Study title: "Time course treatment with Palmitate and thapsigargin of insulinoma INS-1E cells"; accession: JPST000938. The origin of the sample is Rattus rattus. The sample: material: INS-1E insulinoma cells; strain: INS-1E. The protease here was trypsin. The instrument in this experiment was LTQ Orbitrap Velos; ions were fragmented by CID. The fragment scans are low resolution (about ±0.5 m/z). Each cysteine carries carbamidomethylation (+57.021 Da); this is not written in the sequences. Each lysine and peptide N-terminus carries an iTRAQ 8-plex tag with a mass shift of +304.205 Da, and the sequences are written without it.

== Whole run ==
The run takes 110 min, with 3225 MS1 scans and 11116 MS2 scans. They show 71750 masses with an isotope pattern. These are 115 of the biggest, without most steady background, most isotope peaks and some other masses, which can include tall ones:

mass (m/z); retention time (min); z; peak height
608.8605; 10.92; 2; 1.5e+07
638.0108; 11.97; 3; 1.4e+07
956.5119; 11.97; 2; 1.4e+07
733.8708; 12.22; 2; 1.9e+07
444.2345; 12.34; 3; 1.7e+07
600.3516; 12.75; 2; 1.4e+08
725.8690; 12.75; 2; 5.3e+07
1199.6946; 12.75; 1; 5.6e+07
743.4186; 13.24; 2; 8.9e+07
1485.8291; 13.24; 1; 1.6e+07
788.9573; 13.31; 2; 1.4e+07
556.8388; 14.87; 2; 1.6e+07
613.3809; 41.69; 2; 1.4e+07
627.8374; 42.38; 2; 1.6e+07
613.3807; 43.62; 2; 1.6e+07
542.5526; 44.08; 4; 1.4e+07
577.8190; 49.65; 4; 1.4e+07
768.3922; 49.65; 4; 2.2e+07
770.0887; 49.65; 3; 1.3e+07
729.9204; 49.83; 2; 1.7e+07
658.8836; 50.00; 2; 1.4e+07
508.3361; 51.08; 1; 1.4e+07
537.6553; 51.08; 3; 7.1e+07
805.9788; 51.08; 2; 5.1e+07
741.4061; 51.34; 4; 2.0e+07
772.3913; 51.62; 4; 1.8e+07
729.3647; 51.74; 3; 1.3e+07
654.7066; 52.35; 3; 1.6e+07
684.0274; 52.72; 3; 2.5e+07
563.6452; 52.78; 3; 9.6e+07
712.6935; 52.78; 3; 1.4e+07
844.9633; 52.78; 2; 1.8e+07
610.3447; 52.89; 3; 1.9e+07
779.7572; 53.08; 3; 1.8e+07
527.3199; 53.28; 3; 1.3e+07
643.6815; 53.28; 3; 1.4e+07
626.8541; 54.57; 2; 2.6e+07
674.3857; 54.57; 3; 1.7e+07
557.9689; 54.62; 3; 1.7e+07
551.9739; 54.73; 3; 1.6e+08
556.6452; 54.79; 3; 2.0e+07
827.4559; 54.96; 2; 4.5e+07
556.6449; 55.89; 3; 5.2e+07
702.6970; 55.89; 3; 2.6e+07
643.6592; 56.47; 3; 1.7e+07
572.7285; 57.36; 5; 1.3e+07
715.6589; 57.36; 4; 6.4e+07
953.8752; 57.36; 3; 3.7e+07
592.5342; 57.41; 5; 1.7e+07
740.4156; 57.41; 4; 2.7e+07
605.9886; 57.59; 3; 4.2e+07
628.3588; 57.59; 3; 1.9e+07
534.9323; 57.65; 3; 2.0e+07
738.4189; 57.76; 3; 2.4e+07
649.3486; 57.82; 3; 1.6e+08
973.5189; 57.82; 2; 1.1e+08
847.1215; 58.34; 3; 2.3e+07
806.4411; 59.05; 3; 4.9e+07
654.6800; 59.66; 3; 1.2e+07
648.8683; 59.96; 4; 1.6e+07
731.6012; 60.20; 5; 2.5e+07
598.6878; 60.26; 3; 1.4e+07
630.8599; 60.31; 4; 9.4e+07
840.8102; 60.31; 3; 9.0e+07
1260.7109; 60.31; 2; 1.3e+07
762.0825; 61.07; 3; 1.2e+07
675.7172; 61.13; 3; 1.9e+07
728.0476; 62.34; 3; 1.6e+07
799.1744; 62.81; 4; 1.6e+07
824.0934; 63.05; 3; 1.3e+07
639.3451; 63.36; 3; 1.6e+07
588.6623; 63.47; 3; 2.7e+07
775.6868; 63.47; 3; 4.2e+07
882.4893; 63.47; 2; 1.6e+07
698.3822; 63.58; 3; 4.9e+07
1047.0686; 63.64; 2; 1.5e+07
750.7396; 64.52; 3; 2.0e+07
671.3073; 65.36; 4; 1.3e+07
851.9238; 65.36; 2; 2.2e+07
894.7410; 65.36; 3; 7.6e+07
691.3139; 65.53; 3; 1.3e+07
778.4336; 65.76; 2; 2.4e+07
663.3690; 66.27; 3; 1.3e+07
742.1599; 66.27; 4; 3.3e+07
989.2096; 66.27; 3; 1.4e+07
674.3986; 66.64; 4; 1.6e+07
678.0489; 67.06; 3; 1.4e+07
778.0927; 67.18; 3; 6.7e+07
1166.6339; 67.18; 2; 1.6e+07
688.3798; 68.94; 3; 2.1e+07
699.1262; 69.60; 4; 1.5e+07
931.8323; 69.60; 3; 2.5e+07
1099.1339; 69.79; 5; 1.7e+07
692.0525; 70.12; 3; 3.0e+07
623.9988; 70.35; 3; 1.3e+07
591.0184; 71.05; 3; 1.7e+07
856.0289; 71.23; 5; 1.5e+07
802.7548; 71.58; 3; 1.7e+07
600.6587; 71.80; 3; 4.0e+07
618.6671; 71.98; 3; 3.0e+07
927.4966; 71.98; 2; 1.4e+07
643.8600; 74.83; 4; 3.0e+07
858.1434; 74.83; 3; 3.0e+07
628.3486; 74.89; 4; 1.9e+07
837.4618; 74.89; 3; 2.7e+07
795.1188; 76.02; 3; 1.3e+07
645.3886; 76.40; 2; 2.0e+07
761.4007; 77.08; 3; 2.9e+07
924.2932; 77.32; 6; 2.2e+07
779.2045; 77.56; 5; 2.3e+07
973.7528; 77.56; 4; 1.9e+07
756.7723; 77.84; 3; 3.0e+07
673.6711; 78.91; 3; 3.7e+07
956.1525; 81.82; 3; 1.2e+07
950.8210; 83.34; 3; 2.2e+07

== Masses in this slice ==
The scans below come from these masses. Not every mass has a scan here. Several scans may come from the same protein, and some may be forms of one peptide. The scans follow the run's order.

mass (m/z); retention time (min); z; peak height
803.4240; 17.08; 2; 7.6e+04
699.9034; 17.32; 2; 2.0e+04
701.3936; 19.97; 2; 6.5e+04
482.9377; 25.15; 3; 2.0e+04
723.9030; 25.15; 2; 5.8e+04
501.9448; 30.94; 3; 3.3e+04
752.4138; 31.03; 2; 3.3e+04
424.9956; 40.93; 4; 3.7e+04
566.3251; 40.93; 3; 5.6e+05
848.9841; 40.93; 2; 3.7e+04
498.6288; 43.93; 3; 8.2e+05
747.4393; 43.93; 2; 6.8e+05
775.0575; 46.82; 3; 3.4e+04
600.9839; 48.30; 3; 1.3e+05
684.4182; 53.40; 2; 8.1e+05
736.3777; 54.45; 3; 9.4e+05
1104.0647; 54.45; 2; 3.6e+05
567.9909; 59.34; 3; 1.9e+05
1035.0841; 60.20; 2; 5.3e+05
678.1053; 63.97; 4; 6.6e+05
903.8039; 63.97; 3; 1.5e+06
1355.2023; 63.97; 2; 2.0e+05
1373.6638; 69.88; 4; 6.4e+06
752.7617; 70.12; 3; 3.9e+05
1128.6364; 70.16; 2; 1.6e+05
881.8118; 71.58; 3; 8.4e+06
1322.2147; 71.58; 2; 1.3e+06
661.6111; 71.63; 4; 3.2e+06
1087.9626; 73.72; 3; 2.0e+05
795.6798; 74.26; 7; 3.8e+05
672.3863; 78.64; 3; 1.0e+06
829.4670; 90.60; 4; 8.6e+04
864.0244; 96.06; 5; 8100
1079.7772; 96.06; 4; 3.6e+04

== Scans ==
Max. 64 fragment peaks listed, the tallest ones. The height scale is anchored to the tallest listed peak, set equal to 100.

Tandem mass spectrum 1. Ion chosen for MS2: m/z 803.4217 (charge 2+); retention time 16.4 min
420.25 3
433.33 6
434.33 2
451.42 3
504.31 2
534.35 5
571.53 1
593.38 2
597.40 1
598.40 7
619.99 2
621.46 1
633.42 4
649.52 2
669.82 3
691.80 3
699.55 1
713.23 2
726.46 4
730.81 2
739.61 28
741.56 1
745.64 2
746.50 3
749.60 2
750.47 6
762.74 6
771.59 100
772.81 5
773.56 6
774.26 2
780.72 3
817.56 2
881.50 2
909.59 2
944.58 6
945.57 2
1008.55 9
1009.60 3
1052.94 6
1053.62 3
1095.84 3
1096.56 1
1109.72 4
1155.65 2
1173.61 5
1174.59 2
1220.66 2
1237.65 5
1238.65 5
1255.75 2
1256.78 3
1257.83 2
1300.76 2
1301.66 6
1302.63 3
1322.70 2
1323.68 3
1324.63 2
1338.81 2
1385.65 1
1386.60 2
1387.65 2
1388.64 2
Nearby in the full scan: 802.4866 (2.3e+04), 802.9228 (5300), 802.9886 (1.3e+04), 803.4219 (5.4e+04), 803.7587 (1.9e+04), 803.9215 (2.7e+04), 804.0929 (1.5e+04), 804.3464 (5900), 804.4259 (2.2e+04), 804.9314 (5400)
Marked peaks: {"y1": 451.42, "y2": 598.40, "y7": 1173.61, "b3": 633.42, "b4": 746.50, "b6": 1008.55, "b6+i": 1009.60, "y7+i": 1174.59}
Sequence: QAEIM[Oxidation]DM[Oxidation]K (prob. 90%)

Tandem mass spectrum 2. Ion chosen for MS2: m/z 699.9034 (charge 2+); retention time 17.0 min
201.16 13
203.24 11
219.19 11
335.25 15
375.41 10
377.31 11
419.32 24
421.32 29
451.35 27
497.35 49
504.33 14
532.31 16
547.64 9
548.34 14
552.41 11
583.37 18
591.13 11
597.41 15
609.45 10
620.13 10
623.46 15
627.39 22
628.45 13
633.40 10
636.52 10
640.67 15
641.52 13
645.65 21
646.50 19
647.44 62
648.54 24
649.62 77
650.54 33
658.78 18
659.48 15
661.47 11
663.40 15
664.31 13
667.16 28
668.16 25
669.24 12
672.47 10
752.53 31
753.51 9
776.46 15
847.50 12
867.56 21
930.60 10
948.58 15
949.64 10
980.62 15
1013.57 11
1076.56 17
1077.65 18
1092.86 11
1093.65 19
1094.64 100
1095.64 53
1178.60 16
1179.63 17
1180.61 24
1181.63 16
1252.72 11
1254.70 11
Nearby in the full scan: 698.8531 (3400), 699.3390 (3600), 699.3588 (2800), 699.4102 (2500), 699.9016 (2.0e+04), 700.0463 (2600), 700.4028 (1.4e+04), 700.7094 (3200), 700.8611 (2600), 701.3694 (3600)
Marked peaks: {"y1": 451.35, "y2": 552.41, "y3": 623.46, "y4": 752.53, "y5": 867.56, "y6": 980.62, "b1": 419.32, "b2": 532.31, "b3": 647.44, "b4": 776.46, "b5": 847.50, "b6": 948.58, "b6-H2O": 930.60, "a2": 504.33, "b3+i": 648.54, "y4+i": 753.51, "b6+i": 949.64}
Sequence: NIDEATK (prob. 99%)

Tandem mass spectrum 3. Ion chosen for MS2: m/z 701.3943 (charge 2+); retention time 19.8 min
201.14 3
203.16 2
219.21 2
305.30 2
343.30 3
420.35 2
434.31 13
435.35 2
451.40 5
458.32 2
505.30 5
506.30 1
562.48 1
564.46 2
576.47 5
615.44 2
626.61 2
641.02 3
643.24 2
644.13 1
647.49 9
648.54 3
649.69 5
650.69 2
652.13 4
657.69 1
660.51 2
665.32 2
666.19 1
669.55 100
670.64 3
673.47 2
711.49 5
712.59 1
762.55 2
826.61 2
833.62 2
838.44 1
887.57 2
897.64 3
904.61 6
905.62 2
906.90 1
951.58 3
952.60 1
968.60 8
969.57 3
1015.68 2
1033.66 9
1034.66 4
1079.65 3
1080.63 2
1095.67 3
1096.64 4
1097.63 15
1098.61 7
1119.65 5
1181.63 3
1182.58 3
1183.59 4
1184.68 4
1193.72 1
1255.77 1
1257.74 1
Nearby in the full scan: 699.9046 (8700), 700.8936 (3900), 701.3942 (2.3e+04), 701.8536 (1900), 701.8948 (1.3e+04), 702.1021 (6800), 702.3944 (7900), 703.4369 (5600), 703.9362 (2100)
Marked peaks: {"y1": 451.40, "y2": 564.46, "y3": 711.49, "y4": 826.61, "y5": 897.64, "y6": 968.60, "b1": 434.31, "b2": 505.30, "b3": 576.47, "b5": 838.44, "b4-H2O": 673.47, "b1+i": 435.35, "b2+i": 506.30, "y3+i": 712.59, "y6+i": 969.57}
Sequence: EAADM[Oxidation]LK (prob. 90%)

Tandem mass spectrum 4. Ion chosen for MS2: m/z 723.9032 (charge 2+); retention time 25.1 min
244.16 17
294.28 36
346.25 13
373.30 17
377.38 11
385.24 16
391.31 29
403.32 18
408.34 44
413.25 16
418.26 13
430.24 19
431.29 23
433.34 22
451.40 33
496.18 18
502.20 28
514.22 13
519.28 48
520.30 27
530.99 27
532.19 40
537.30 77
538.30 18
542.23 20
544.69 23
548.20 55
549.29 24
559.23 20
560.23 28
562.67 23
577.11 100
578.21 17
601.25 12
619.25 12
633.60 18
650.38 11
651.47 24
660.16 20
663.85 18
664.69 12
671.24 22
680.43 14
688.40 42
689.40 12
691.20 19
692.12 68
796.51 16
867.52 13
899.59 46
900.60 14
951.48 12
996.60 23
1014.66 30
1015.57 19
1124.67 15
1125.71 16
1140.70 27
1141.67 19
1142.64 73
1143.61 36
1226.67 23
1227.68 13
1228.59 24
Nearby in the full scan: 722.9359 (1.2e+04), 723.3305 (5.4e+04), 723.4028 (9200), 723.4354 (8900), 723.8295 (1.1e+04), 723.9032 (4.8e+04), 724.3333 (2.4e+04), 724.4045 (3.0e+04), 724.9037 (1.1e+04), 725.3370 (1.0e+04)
Marked peaks: {"y1": 451.40, "y3": 651.47, "y5": 899.59, "y6": 1014.66, "b1": 433.34, "b2": 548.20, "b4": 796.51, "b5": 867.52, "b6": 996.60, "b2+i": 549.29, "y5+i": 900.60, "y6+i": 1015.57}
Sequence: QDTFAEK (prob. 90%)

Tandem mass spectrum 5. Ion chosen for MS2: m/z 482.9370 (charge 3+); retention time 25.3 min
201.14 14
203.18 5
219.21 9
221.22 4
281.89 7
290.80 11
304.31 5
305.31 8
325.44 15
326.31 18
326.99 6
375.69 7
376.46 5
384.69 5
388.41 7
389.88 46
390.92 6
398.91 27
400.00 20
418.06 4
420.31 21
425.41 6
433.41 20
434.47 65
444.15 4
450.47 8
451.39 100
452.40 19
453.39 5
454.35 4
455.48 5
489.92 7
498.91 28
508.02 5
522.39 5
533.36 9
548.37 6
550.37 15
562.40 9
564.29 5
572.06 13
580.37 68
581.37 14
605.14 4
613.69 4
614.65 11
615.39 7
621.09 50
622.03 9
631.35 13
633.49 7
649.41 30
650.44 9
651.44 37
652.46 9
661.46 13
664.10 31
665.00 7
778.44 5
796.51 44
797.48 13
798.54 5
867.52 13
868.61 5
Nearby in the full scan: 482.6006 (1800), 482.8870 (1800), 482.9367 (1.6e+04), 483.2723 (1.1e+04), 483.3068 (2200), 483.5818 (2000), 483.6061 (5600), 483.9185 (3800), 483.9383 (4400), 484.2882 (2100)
Same neutral mass as scan 4, at another charge and at about the same time. Shared peaks include that scan's b2, b4, b5, y1 and y3.
Marked peaks: {"y1": 451.39, "y2": 580.37, "y2(2+)": 290.80, "y3": 651.44, "y3(2+)": 326.31, "y5(2+)": 450.47, "y6(2+)": 508.02, "b2": 548.37, "b3": 649.41, "b4": 796.51, "b4(2+)": 398.91, "b5": 867.52, "b5(2+)": 434.47, "y2-H2O": 562.40, "y3-H2O": 633.49, "b3-H2O": 631.35, "b4-H2O": 778.44, "b4-H2O(2+)": 389.88, "b1 or y1-H2O": 433.41, "b6(2+) or y6-H2O(2+)": 498.91, "y1+i": 452.40, "y2+i": 581.37, "b3+i": 650.44, "y3+i": 652.46, "b4+i": 797.48, "b5+i": 868.61}
Sequence: QDTFAEK (prob. 99%)

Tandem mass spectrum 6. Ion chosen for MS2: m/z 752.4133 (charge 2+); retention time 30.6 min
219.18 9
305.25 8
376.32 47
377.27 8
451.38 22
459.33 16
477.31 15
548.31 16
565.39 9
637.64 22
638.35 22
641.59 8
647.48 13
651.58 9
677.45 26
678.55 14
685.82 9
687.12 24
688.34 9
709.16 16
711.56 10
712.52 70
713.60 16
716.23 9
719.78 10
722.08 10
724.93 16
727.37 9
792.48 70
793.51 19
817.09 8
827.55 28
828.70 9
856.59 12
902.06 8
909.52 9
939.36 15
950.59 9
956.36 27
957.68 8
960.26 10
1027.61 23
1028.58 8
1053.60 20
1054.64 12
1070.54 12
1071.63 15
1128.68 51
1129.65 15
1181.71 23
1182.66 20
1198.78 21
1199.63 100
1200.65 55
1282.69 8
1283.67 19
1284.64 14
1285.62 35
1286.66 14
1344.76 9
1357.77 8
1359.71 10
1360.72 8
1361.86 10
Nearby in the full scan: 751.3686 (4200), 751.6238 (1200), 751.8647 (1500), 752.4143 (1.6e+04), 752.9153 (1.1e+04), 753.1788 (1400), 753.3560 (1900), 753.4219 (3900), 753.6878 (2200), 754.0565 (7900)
Marked peaks: {"y1": 451.38, "y2": 565.39, "y3": 712.52, "y4": 827.55, "y6": 1027.61, "y7": 1128.68, "b1": 376.32, "b2": 477.31, "b3": 548.31, "b4": 677.45, "b5": 792.48, "b7": 1053.60, "b2-H2O": 459.33, "b1+i": 377.27, "b4+i": 678.55, "y3+i": 713.60, "b5+i": 793.51, "y4+i": 828.70, "y6+i": 1028.58, "b7+i": 1054.64, "y7+i": 1129.65}
Sequence: ATAEDFNK (prob. 99%)

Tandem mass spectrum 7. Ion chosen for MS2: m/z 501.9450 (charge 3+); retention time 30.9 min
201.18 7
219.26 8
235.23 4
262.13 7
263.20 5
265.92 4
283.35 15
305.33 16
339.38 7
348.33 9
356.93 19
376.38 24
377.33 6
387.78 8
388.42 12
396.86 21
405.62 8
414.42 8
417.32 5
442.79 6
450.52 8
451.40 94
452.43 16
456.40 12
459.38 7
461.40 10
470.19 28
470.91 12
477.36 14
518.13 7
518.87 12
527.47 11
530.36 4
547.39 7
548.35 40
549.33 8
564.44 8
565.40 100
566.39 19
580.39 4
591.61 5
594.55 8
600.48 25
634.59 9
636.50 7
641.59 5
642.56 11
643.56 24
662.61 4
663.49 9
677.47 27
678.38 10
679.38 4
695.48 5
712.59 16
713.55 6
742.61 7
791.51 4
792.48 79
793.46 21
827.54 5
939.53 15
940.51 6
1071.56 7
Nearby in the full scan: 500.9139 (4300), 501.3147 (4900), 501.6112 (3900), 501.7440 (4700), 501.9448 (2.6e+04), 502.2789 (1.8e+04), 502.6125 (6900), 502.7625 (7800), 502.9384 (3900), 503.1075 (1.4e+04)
The same neutral mass as scan 6, in a different charge state and at about the same time. The peaks in common include that scan's b2, b3, b4, b5, y1, y2, y3 and y4.
Marked peaks: {"y1": 451.40, "y2": 565.40, "y2(2+)": 283.35, "y3": 712.59, "y3(2+)": 356.93, "y4": 827.54, "y4(2+)": 414.42, "b1": 376.38, "b2": 477.36, "b3": 548.35, "b4": 677.47, "b4(2+)": 339.38, "b5": 792.48, "b5(2+)": 396.86, "b6": 939.53, "b7(2+)": 527.47, "y2-H2O": 547.39, "y3-NH3": 695.48, "b2-H2O": 459.38, "b3-H2O": 530.36, "b5-H2O(2+)": 387.78, "b6-H2O(2+)": 461.40, "a1": 348.33, "b1+i": 377.33, "y1+i": 452.43, "b3+i": 549.33, "y2+i": 566.39, "b4+i": 678.38, "y3+i": 713.55, "b5+i": 793.46, "b6+i": 940.51}
Sequence: ATAEDFNK (prob. 99%)

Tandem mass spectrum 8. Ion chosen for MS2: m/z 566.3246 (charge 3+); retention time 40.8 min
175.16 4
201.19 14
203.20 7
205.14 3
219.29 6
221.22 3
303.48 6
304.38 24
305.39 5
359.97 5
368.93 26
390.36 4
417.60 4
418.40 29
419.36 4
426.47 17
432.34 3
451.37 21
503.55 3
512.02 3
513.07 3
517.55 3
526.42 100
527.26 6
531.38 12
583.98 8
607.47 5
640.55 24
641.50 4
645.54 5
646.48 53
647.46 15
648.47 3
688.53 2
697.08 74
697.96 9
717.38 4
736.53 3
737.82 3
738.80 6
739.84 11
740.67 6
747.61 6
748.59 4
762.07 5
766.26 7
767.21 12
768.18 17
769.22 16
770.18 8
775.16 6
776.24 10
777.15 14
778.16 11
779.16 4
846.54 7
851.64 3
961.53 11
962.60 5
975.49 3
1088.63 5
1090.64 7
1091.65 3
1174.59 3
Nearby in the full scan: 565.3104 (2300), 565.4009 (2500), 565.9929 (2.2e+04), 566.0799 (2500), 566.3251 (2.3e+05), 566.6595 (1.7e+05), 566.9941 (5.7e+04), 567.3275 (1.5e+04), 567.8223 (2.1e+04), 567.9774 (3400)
Marked peaks: {"y1": 175.16, "y2": 607.47, "y2(2+)": 304.38, "y3": 736.53, "y3(2+)": 368.93, "y4": 851.64, "y4(2+)": 426.47, "y6(2+)": 526.42, "y7(2+)": 583.98, "y8(2+)": 640.55, "b1": 418.40, "b2": 531.38, "b3": 646.48, "b4": 717.38, "b5": 846.54, "b6": 961.53, "b7": 1090.64, "b8(2+)": 762.07, "a1": 390.36, "a2": 503.55, "b1+i": 419.36, "b3+i": 647.46, "b7+i": 1091.65}
Sequence: LIDAEDEKR (prob. 99%)

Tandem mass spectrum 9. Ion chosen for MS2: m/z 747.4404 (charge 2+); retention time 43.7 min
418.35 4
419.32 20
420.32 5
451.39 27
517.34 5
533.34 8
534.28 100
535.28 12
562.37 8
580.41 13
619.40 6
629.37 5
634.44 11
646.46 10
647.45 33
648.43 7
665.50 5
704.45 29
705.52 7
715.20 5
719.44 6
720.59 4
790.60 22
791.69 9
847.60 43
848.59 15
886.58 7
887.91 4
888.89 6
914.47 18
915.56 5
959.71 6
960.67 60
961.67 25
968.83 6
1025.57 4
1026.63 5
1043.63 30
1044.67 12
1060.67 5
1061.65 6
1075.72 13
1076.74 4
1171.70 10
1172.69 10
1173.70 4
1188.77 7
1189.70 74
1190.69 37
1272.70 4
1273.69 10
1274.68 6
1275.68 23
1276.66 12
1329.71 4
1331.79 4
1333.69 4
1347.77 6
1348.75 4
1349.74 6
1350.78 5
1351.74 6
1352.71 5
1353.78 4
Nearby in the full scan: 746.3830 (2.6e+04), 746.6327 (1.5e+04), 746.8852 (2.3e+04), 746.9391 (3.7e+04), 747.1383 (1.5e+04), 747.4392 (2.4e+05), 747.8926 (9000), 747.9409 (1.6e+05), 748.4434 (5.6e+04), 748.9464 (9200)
Marked peaks: {"y1": 451.39, "y2": 580.41, "y4": 790.60, "y5": 847.60, "y6": 960.67, "y7": 1075.72, "b1": 419.32, "b2": 534.28, "b3": 647.45, "b4": 704.45, "b6": 914.47, "b7": 1043.63, "y2-H2O": 562.37, "b2-NH3": 517.34, "b3-H2O": 629.37, "b7-H2O": 1025.57, "b7-NH3": 1026.63, "a3": 619.40, "a6": 886.58, "b1+i": 420.32, "b2+i": 535.28, "b3+i": 648.43, "b4+i": 705.52, "y4+i": 791.69, "y5+i": 848.59, "b6+i": 915.56, "y6+i": 961.67, "b7+i": 1044.67, "y7+i": 1076.74}
Sequence: NDLGPIEK (prob. 99%)

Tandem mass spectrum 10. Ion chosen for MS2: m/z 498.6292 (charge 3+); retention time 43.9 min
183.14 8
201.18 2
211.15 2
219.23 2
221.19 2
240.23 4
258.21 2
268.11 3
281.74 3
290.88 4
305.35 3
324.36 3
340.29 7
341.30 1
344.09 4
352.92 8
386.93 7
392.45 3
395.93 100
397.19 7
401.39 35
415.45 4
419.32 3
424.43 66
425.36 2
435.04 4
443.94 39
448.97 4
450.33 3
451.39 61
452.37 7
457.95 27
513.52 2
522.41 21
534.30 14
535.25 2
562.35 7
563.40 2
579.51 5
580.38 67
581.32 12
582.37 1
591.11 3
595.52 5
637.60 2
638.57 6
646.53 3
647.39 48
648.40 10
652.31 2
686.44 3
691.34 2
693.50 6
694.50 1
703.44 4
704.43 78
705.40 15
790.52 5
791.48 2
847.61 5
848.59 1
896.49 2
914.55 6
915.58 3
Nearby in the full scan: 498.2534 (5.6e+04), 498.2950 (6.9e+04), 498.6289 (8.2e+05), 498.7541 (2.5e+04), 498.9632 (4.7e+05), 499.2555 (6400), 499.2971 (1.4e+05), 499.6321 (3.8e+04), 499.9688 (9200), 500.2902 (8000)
Same neutral mass as scan 9, at another charge and at about the same time. The peaks in common include scan 9's b2, b3, b4, b6, y1, y2, y4 and y5.
Marked peaks: {"y1": 451.39, "y2": 580.38, "y3": 693.50, "y4": 790.52, "y4(2+)": 395.93, "y5": 847.61, "y5(2+)": 424.43, "b1": 419.32, "b2": 534.30, "b3": 647.39, "b4": 704.43, "b4(2+)": 352.92, "b5(2+)": 401.39, "b6": 914.55, "b6(2+)": 457.95, "b7(2+)": 522.41, "y2-H2O": 562.35, "b4-H2O": 686.44, "y1+i": 452.37, "b2+i": 535.25, "y2-H2O+i": 563.40, "y2+i": 581.32, "b3+i": 648.40, "y3+i": 694.50, "b4+i": 705.40, "y4+i": 791.48, "y5+i": 848.59, "b6+i": 915.58}
Sequence: NDLGPIEK (prob. 99%)

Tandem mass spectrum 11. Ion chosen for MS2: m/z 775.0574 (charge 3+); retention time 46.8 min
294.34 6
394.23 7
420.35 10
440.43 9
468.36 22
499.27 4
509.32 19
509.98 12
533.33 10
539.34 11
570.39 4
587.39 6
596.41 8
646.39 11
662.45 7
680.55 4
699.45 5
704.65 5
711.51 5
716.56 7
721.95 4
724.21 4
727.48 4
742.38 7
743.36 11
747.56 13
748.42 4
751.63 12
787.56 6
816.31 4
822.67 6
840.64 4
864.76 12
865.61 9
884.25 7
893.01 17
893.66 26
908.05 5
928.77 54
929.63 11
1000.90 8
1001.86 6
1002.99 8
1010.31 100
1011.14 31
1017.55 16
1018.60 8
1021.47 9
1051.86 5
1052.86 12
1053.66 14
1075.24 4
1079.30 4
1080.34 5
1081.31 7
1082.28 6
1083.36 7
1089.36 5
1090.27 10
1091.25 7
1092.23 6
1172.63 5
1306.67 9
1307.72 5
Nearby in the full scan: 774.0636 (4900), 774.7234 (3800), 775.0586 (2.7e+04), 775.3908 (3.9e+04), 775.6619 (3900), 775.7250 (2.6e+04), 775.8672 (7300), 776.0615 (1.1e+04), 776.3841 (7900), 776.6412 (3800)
Marked peaks: {"y6(2+)": 294.34, "y8": 787.56, "y8(2+)": 394.23, "y10": 1017.55, "y10(2+)": 509.32, "y14(2+)": 680.55, "y16(2+)": 751.63, "y18(2+)": 864.76, "y19(2+)": 893.01, "y20(2+)": 928.77, "b1": 468.36, "b2": 539.34, "b8": 1021.47, "b11": 1306.67, "b20(2+)": 1075.24, "y5-NH3": 499.27, "y6-NH3": 570.39, "y7-NH3": 699.45, "a1": 440.43, "y10+i": 1018.60, "b11+i": 1307.72}
Sequence: YAGPEAAGLGDTEAEAGGRAR (prob. 99%)

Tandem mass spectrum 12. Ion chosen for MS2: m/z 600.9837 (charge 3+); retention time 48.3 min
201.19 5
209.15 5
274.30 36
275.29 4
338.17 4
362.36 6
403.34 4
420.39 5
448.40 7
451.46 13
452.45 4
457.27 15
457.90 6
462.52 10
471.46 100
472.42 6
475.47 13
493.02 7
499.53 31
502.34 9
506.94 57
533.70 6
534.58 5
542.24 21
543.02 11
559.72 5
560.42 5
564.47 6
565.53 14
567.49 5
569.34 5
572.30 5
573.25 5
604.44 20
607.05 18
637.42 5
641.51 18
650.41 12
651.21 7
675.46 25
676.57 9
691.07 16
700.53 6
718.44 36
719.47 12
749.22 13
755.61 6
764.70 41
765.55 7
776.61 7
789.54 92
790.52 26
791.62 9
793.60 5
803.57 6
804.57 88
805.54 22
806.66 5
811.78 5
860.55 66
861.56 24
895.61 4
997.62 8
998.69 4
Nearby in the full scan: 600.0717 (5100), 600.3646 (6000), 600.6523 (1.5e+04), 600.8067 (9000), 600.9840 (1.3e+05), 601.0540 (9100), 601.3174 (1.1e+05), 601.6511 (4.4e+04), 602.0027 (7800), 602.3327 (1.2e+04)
Marked peaks: {"y2": 274.30, "y3": 403.34, "y4": 502.34, "y6": 718.44, "y7": 789.54, "y8": 860.55, "y9": 997.62, "y9(2+)": 499.53, "b1": 362.36, "b2": 475.47, "b3": 604.44, "b4": 675.46, "b5": 804.57, "b6(2+)": 471.46, "b7(2+)": 506.94, "b8(2+)": 542.24, "b9(2+)": 607.05, "b10(2+)": 650.41, "b12(2+)": 764.70, "b10-H2O(2+)": 641.51, "b11-H2O(2+)": 691.07, "b4+i": 676.57, "y6+i": 719.47, "y7+i": 790.52, "b5+i": 805.54, "y8+i": 861.56, "y9+i": 998.69}
Sequence: GLEAEHAAESVEVR (prob. 99%)

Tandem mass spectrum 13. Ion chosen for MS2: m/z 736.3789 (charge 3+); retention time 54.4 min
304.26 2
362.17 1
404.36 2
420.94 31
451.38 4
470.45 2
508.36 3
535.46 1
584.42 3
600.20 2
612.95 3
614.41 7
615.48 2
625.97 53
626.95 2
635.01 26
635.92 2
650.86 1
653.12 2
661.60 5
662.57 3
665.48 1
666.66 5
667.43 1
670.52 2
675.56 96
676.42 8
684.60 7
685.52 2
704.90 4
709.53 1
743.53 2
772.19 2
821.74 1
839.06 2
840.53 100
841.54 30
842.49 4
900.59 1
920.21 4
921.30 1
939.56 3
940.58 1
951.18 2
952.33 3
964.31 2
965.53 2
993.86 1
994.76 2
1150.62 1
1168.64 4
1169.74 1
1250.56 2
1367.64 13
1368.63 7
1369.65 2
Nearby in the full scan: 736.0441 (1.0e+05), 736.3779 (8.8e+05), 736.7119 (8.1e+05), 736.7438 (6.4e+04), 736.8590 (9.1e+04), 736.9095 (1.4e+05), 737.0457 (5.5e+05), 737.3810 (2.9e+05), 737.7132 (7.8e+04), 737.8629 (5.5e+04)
Marked peaks: {"y1": 451.38, "y2": 614.41, "y4": 840.53, "y4(2+)": 420.94, "b7(2+)": 584.42, "b9": 1367.64, "b9(2+)": 684.60, "b9-H2O(2+)": 675.56, "b8-H2O(2+) or y8-H2O(2+)": 625.97, "y8(2+) or b8(2+)": 635.01, "y2+i": 615.48, "y4+i": 841.54, "b9+i": 1368.63}
Sequence: VCM[Oxidation]DLNNTVPEYK (prob. 99%)

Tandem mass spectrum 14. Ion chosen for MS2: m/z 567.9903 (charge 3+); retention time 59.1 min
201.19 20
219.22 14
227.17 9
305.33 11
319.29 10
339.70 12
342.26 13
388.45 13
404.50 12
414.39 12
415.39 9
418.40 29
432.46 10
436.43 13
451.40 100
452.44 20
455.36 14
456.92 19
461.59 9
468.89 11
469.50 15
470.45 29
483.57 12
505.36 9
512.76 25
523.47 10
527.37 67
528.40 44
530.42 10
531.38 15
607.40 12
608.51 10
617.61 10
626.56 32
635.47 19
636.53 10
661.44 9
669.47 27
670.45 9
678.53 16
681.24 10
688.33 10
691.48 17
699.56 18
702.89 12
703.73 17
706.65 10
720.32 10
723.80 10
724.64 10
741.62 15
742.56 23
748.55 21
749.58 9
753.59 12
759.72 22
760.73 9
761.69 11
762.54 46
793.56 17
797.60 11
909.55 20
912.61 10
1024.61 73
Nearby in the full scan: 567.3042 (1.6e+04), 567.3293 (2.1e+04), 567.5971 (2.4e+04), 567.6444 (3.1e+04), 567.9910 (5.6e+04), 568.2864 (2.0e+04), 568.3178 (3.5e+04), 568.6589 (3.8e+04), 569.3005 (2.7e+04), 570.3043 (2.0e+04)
Marked peaks: {"y1": 451.40, "y3": 678.53, "y4": 793.56, "b1": 418.40, "b2": 505.36, "b4": 691.48, "b5": 762.54, "b6": 909.55, "b6(2+)": 455.36, "b7": 1024.61, "b7(2+)": 512.76, "b9(2+)": 626.56, "y1+i": 452.44}
Sequence: LSGEAFDINK (prob. 99%)

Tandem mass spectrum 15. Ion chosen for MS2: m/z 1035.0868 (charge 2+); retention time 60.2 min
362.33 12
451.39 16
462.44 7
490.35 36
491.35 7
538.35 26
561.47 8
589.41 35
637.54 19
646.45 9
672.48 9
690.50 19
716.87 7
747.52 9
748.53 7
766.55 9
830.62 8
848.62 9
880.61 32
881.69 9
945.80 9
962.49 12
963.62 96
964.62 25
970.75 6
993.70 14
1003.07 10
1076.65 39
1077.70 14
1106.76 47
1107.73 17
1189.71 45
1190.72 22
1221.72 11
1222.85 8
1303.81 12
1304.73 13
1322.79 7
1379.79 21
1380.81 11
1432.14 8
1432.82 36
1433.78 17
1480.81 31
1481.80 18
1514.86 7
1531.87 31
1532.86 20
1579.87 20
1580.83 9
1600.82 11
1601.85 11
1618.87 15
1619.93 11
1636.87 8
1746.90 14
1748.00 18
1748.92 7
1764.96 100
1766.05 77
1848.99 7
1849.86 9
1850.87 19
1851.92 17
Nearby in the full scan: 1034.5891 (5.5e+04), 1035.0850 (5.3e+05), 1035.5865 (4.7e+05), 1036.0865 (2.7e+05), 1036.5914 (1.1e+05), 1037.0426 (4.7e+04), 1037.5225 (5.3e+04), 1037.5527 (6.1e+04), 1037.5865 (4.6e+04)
Marked peaks: {"y1": 451.39, "y2": 538.35, "y3": 637.54, "y4": 766.55, "y5": 880.61, "y6": 993.70, "y7": 1106.76, "y8": 1221.72, "y9": 1322.79, "y10": 1379.79, "y11": 1480.81, "y12": 1579.87, "b1": 362.33, "b2": 490.35, "b3": 589.41, "b4": 690.50, "b5": 747.52, "b6": 848.62, "b7": 963.62, "b8": 1076.65, "b9": 1189.71, "b10": 1303.81, "b11": 1432.82, "b12": 1531.87, "b13": 1618.87, "y9-H2O": 1304.73, "b4-H2O": 672.48, "b6-H2O": 830.62, "b12-NH3": 1514.86, "b13-H2O": 1600.82, "a2": 462.44, "a3": 561.47, "b2+i": 491.35, "y5+i": 881.69, "b7+i": 964.62, "b8+i": 1077.70, "y7+i": 1107.73, "b9+i": 1190.72, "y8+i": 1222.85, "y10+i": 1380.81, "b11+i": 1433.78, "y11+i": 1481.80, "b12+i": 1532.86, "y12+i": 1580.83, "b13+i": 1619.93}
Sequence: GQVTGTDLINEVSK (prob. 99%)

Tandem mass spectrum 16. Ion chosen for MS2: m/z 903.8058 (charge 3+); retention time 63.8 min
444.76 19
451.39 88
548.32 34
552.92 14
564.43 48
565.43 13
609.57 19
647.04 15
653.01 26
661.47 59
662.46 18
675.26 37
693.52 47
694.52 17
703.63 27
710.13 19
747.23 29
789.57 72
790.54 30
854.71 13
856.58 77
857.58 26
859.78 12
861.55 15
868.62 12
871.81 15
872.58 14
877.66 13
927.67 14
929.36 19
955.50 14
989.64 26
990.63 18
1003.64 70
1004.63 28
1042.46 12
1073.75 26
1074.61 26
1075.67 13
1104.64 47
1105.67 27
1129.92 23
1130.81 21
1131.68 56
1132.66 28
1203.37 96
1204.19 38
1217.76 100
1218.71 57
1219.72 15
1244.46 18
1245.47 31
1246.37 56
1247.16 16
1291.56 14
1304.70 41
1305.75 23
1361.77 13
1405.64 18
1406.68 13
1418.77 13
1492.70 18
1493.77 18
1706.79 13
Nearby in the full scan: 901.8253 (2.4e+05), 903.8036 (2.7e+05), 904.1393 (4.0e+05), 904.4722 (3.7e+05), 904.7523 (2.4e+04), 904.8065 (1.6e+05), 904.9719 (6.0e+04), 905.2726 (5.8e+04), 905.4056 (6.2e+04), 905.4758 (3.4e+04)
Marked peaks: {"y1": 451.39, "y2": 564.43, "y3": 693.52, "y4": 856.58, "y5": 1003.64, "y6": 1074.61, "y7": 1131.68, "y8": 1291.56, "y10": 1405.64, "y10(2+)": 703.63, "y11": 1492.70, "y11(2+)": 747.23, "b3": 548.32, "b4": 661.47, "b5": 789.57, "b7": 989.64, "b8": 1104.64, "b8(2+)": 552.92, "b9": 1217.76, "b9(2+)": 609.57, "b10": 1304.70, "b10(2+)": 653.01, "b11": 1361.77, "b12": 1418.77, "b12(2+)": 710.13, "b15": 1706.79, "b16(2+)": 927.67, "b18(2+)": 1073.75, "y2+i": 565.43, "b4+i": 662.46, "y3+i": 694.52, "b5+i": 790.54, "y4+i": 857.58, "b7+i": 990.63, "y5+i": 1004.63, "y6+i": 1075.67, "b8+i": 1105.67, "y7+i": 1132.66, "b9+i": 1218.71, "b10+i": 1305.75, "y10+i": 1406.68, "y11+i": 1493.77}
Sequence: ATAIQVTDISGGCGAM[Oxidation]YEIK (prob. 99%)

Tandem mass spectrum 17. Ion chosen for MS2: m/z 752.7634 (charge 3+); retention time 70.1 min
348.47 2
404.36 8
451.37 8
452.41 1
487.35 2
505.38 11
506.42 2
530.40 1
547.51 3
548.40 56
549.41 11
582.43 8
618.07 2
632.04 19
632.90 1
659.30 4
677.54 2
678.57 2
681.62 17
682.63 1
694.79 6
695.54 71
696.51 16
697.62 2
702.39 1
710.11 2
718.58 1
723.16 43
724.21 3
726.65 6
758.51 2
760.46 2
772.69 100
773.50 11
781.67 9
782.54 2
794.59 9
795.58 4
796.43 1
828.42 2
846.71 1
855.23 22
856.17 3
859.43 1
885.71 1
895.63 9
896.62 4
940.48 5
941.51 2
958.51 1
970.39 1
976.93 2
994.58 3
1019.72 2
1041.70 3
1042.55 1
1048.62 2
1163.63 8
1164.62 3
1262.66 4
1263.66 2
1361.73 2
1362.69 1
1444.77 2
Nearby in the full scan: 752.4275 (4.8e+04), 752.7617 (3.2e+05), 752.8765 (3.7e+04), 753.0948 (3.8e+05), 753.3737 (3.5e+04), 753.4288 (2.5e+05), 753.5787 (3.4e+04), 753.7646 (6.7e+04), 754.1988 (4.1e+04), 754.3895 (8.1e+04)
Marked peaks: {"y1": 451.37, "y2": 548.40, "y3": 695.54, "y4": 794.59, "y5": 895.63, "y6": 994.58, "y7(2+)": 547.51, "b1": 404.36, "b2": 505.38, "b7": 1048.62, "b8": 1163.63, "b8(2+)": 582.43, "b9": 1262.66, "b9(2+)": 632.04, "b10": 1361.73, "b10(2+)": 681.62, "b12(2+)": 781.67, "b13(2+)": 855.23, "b11-H2O": 1444.77, "b11-H2O(2+)": 723.16, "b12-H2O(2+)": 772.69, "y1+i": 452.41, "b2+i": 506.42, "y2+i": 549.41, "y3+i": 696.51, "y4+i": 795.58, "y5+i": 896.62, "b8+i": 1164.62, "b9+i": 1263.66, "b10+i": 1362.69}
Sequence: VTPPEGYDVVTVFPK (prob. 99%)

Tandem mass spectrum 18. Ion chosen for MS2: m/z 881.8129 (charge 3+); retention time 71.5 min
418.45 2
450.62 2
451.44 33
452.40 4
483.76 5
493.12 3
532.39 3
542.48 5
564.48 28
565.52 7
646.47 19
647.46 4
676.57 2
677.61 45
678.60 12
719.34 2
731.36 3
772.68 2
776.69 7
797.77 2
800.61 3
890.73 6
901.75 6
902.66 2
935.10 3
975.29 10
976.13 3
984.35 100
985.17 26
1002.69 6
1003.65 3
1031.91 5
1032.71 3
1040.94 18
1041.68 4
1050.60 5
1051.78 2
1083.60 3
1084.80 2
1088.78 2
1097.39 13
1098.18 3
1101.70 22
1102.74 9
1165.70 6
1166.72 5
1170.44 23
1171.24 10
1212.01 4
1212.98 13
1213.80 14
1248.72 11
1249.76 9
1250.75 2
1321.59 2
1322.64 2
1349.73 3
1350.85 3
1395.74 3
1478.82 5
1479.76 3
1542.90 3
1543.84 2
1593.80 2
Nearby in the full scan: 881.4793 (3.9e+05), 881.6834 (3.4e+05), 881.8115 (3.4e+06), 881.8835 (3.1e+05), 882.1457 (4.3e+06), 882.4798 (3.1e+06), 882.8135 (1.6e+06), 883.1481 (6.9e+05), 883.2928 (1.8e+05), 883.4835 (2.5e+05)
Marked peaks: {"y1": 451.44, "y2": 564.48, "y3": 677.61, "y4": 776.69, "y5": 890.73, "y6": 1050.60, "y7": 1165.70, "y9": 1395.74, "y10": 1542.90, "b1": 418.45, "b2": 532.39, "b3": 646.47, "b5": 800.61, "b6": 901.75, "b7": 1002.69, "b8": 1101.70, "b9": 1248.72, "b10": 1349.73, "b11": 1478.82, "b12": 1593.80, "b12(2+)": 797.77, "b15(2+)": 984.35, "b16(2+)": 1040.94, "b17(2+)": 1097.39, "b15-H2O(2+)": 975.29, "y1+i": 452.40, "y2+i": 565.52, "b3+i": 647.46, "y3+i": 678.60, "b6+i": 902.66, "b7+i": 1003.65, "y6+i": 1051.78, "b8+i": 1102.74, "y7+i": 1166.72, "b9+i": 1249.76, "b10+i": 1350.85, "b11+i": 1479.76, "y10+i": 1543.84}
Sequence: LNNPGTTVFTEDCNVLLK (prob. 99%)

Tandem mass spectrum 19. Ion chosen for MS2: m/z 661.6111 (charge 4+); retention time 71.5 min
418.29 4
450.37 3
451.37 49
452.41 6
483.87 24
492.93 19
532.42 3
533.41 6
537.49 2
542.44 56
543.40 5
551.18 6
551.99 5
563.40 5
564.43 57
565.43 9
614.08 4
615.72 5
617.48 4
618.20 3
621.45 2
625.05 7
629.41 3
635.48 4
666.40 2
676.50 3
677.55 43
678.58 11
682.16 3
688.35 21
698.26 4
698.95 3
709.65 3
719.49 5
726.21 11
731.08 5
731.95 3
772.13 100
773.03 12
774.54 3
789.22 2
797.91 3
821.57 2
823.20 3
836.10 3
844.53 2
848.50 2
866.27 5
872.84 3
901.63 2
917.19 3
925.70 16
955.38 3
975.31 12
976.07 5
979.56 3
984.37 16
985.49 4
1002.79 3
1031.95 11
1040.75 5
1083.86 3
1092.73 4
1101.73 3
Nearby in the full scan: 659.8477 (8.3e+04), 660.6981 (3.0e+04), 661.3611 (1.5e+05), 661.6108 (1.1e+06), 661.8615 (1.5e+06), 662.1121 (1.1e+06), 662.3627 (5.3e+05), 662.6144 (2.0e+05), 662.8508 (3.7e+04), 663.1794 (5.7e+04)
The same neutral mass as scan 18, at another charge and at about the same time. Recurring here: scan 18's b1, b2, b6, b8, b15(2+), y1, y2 and y3.
Marked peaks: {"y1": 451.37, "y2": 564.43, "y3": 677.55, "y10(2+)": 772.13, "y11(2+)": 821.57, "b1": 418.29, "b2": 532.42, "b6": 901.63, "b8": 1101.73, "b15(2+)": 984.37, "b14-H2O(2+)": 925.70, "b15-H2O(2+)": 975.31, "b16-H2O(2+) or b16-NH3(2+)": 1031.95, "y1+i": 452.41, "y2+i": 565.43, "y3+i": 678.58}
Sequence: LNNPGTTVFTEDCNVLLK (prob. 99%)

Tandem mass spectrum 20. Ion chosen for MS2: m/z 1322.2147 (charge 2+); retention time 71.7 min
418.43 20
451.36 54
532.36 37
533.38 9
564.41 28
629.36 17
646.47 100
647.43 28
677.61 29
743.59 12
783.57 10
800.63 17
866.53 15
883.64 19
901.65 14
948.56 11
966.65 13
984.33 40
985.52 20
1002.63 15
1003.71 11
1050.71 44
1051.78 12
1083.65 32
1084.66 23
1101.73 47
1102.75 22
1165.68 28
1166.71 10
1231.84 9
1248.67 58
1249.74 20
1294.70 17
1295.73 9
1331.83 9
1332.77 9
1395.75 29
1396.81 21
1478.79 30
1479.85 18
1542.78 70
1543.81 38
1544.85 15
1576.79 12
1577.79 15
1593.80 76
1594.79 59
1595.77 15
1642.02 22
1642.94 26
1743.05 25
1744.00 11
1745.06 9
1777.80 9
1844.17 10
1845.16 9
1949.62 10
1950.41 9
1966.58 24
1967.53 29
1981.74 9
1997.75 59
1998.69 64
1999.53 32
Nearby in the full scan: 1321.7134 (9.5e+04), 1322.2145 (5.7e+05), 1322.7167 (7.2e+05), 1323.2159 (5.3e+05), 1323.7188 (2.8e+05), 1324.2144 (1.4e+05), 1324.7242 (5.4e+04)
Same neutral mass as scan 19, at another charge and at about the same time. Shared peaks include scan 19's b1, b2, b6, b8, y1, y2 and y3.
Marked peaks: {"y1": 451.36, "y2": 564.41, "y3": 677.61, "y6": 1050.71, "y7": 1165.68, "y8": 1294.70, "y9": 1395.75, "y10": 1542.78, "y11": 1642.02, "y12": 1743.05, "b1": 418.43, "b2": 532.36, "b3": 646.47, "b4": 743.59, "b6": 901.65, "b7": 1002.63, "b8": 1101.73, "b9": 1248.67, "b11": 1478.79, "b12": 1593.80, "b3-NH3": 629.36, "b5-NH3": 783.57, "b6-H2O": 883.64, "b8-H2O": 1083.65, "b10-H2O": 1331.83, "b12-NH3": 1576.79, "b2+i": 533.38, "b3+i": 647.43, "b7+i": 1003.71, "y6+i": 1051.78, "b8+i": 1102.75, "y7+i": 1166.71, "b9+i": 1249.74, "y8+i": 1295.73, "y9+i": 1396.81, "b11+i": 1479.85, "y10+i": 1543.81, "b12+i": 1594.79, "y11+i": 1642.94, "y12+i": 1744.00}
Sequence: LNNPGTTVFTEDCNVLLK (prob. 99%)

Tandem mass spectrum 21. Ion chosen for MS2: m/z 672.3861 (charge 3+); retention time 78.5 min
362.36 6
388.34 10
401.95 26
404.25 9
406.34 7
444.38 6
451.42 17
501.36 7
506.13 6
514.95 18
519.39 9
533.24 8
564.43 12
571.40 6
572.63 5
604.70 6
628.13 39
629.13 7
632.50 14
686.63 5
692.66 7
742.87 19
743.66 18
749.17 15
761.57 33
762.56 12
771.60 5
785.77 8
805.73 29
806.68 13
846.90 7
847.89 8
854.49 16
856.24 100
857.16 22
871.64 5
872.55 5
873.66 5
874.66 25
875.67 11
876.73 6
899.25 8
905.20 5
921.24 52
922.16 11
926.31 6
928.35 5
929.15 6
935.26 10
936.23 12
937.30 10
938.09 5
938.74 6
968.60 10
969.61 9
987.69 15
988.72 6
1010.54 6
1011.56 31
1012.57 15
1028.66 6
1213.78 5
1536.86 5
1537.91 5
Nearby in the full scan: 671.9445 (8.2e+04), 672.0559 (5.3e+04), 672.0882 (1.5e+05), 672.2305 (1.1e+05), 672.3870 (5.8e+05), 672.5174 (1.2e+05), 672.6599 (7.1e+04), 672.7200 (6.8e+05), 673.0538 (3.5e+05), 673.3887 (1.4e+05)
Marked peaks: {"y3": 404.25, "y4": 533.24, "y6(2+)": 401.95, "y8": 1028.66, "y8(2+)": 514.95, "y9(2+)": 571.40, "y10(2+)": 628.13, "y11(2+)": 692.66, "y12(2+)": 749.17, "y13(2+)": 805.73, "b1": 406.34, "b2": 519.39, "b3": 632.50, "b4": 761.57, "b5": 874.66, "b6": 987.69, "b8": 1213.78, "b13(2+)": 921.24, "y8-H2O": 1010.54, "y8-NH3": 1011.56, "b2-H2O": 501.36, "b12-H2O(2+)": 854.49, "b4+i": 762.56, "b5+i": 875.67, "b6+i": 988.72, "y8-NH3+i": 1012.57}
Sequence: TLLELIPELRENDR (prob. 99%)

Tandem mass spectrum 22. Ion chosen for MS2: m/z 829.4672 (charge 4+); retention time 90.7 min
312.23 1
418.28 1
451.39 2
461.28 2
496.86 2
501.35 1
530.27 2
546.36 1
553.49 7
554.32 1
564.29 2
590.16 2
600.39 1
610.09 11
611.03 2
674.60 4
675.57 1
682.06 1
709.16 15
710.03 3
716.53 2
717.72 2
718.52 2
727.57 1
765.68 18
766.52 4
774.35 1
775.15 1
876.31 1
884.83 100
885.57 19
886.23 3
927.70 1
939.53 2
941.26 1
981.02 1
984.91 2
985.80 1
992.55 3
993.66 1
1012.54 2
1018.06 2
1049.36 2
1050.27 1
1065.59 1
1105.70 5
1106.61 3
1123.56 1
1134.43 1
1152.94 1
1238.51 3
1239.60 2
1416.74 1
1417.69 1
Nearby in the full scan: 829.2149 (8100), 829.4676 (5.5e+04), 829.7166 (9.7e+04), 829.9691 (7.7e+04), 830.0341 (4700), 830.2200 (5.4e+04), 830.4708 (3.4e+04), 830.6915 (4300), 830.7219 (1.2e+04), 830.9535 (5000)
Marked peaks: {"y12": 1238.51, "y14(2+)": 884.83, "b6": 992.55, "b6(2+)": 496.86, "b7(2+)": 553.49, "b8(2+)": 610.09, "b9(2+)": 674.60, "b10-H2O(2+)": 709.16, "b11-H2O(2+)": 765.68, "b6+i": 993.66, "y12+i": 1239.60}
Sequence: LQGIM[Oxidation]ELLESIPKPEPVTDVSAPAR (prob. 99%)

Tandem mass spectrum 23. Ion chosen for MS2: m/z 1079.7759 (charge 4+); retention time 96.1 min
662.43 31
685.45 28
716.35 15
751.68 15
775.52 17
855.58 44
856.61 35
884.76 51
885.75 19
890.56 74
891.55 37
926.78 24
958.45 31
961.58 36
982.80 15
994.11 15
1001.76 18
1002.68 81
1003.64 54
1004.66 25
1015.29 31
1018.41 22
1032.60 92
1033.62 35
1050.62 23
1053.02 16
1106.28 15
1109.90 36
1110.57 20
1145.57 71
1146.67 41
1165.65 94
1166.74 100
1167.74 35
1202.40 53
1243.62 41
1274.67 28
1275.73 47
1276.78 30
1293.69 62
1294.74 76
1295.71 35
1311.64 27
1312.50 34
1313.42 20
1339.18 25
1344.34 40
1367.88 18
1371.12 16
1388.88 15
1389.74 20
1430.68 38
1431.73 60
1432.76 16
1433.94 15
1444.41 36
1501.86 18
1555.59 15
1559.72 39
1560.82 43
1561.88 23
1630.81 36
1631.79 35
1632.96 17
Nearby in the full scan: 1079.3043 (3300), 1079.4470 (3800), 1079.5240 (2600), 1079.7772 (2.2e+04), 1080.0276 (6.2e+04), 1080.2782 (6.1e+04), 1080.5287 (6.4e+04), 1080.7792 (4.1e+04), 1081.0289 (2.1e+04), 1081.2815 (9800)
Marked peaks: {"y5": 685.45, "y7": 855.58, "y8": 1002.68, "y9": 1165.65, "y10": 1293.69, "y11": 1430.68, "y12": 1559.72, "y16(2+)": 1001.76, "y18(2+)": 1109.90, "b3": 662.43, "b4": 775.52, "b5": 890.56, "b6": 961.58, "b7": 1032.60, "b9": 1274.67, "b10": 1388.88, "b11": 1501.86, "b11(2+)": 751.68, "b12": 1630.81, "b13(2+)": 884.76, "b5+i": 891.55, "y8+i": 1003.64, "b7+i": 1033.62, "y12+i": 1560.82, "b12+i": 1631.79}
Sequence: NNEIDAAIENIEHM[Oxidation]LASENQTVEHQYFGLSYLFR (prob. 99%)

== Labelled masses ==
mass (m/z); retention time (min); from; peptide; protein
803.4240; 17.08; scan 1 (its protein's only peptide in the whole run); QAEIM[Oxidation]DM[Oxidation]K; Chmp2a (rests on one peptide)
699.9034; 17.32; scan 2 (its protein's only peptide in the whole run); NIDEATK; Nmt2 (rests on one peptide)
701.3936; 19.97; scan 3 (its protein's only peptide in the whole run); EAADM[Oxidation]LK; Dnm1l (rests on one peptide)
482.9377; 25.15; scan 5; QDTFAEK; Vps13a
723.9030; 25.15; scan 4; QDTFAEK; Vps13a
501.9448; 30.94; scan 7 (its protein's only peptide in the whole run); ATAEDFNK; Elmo2 (rests on one peptide)
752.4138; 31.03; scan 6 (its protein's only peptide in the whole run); ATAEDFNK; Elmo2 (rests on one peptide)
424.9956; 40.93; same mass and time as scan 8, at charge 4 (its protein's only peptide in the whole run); LIDAEDEKR; Rabgap1 (rests on one peptide)
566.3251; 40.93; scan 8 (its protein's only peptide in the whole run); LIDAEDEKR; Rabgap1 (rests on one peptide)
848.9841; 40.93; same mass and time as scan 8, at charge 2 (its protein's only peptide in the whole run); LIDAEDEKR; Rabgap1 (rests on one peptide)
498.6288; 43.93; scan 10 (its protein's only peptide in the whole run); NDLGPIEK; Micu2 (rests on one peptide)
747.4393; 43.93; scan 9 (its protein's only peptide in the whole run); NDLGPIEK; Micu2 (rests on one peptide)
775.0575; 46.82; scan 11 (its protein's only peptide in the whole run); YAGPEAAGLGDTEAEAGGRAR; Ddx51 (rests on one peptide)
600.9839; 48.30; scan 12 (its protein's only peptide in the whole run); GLEAEHAAESVEVR; Idi1 (rests on one peptide)
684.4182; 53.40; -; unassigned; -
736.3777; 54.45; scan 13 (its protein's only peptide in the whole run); VCM[Oxidation]DLNNTVPEYK; Gda (rests on one peptide)
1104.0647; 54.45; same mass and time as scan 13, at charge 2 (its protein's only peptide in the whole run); VCM[Oxidation]DLNNTVPEYK; Gda (rests on one peptide)
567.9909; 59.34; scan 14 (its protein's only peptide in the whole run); LSGEAFDINK; Gemin5 (rests on one peptide)
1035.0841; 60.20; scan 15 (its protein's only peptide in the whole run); GQVTGTDLINEVSK; Nsdhl (rests on one peptide)
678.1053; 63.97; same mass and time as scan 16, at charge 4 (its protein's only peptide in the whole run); ATAIQVTDISGGCGAM[Oxidation]YEIK; Bola3 (rests on one peptide)
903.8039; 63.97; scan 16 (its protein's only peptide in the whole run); ATAIQVTDISGGCGAM[Oxidation]YEIK; Bola3 (rests on one peptide)
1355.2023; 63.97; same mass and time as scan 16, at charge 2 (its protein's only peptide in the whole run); ATAIQVTDISGGCGAM[Oxidation]YEIK; Bola3 (rests on one peptide)
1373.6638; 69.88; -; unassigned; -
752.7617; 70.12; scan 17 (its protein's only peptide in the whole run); VTPPEGYDVVTVFPK; Pdlim1 (rests on one peptide)
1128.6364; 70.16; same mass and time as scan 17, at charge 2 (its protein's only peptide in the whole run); VTPPEGYDVVTVFPK; Pdlim1 (rests on one peptide)
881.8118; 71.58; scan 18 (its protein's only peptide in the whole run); LNNPGTTVFTEDCNVLLK; Dnmt1 (rests on one peptide)
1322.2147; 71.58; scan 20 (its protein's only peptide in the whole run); LNNPGTTVFTEDCNVLLK; Dnmt1 (rests on one peptide)
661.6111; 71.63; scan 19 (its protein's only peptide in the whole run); LNNPGTTVFTEDCNVLLK; Dnmt1 (rests on one peptide)
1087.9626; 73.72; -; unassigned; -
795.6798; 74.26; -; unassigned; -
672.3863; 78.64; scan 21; TLLELIPELRENDR; Lrpprc
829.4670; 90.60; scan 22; LQGIM[Oxidation]ELLESIPKPEPVTDVSAPAR; Vps13a
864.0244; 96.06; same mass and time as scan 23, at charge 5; NNEIDAAIENIEHM[Oxidation]LASENQTVEHQYFGLSYLFR; Lrpprc
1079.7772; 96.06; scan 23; NNEIDAAIENIEHM[Oxidation]LASENQTVEHQYFGLSYLFR; Lrpprc

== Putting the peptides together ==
- Scans 4, 5 and 22: 2 peptides of Vacuolar protein sorting 13 homolog A (Vps13a, A0A8I5ZVN0, Rattus norvegicus). These scans cover residues 136-142 and 780-804 of its 3456 residues.
- Scans 21 and 23: 2 peptides of Leucine-rich PPR motif-containing protein, mitochondrial (Lrpprc, Q5SGE0, Rattus norvegicus). These scans cover residues 1188-1221 and 1304-1317 of its 1392 residues.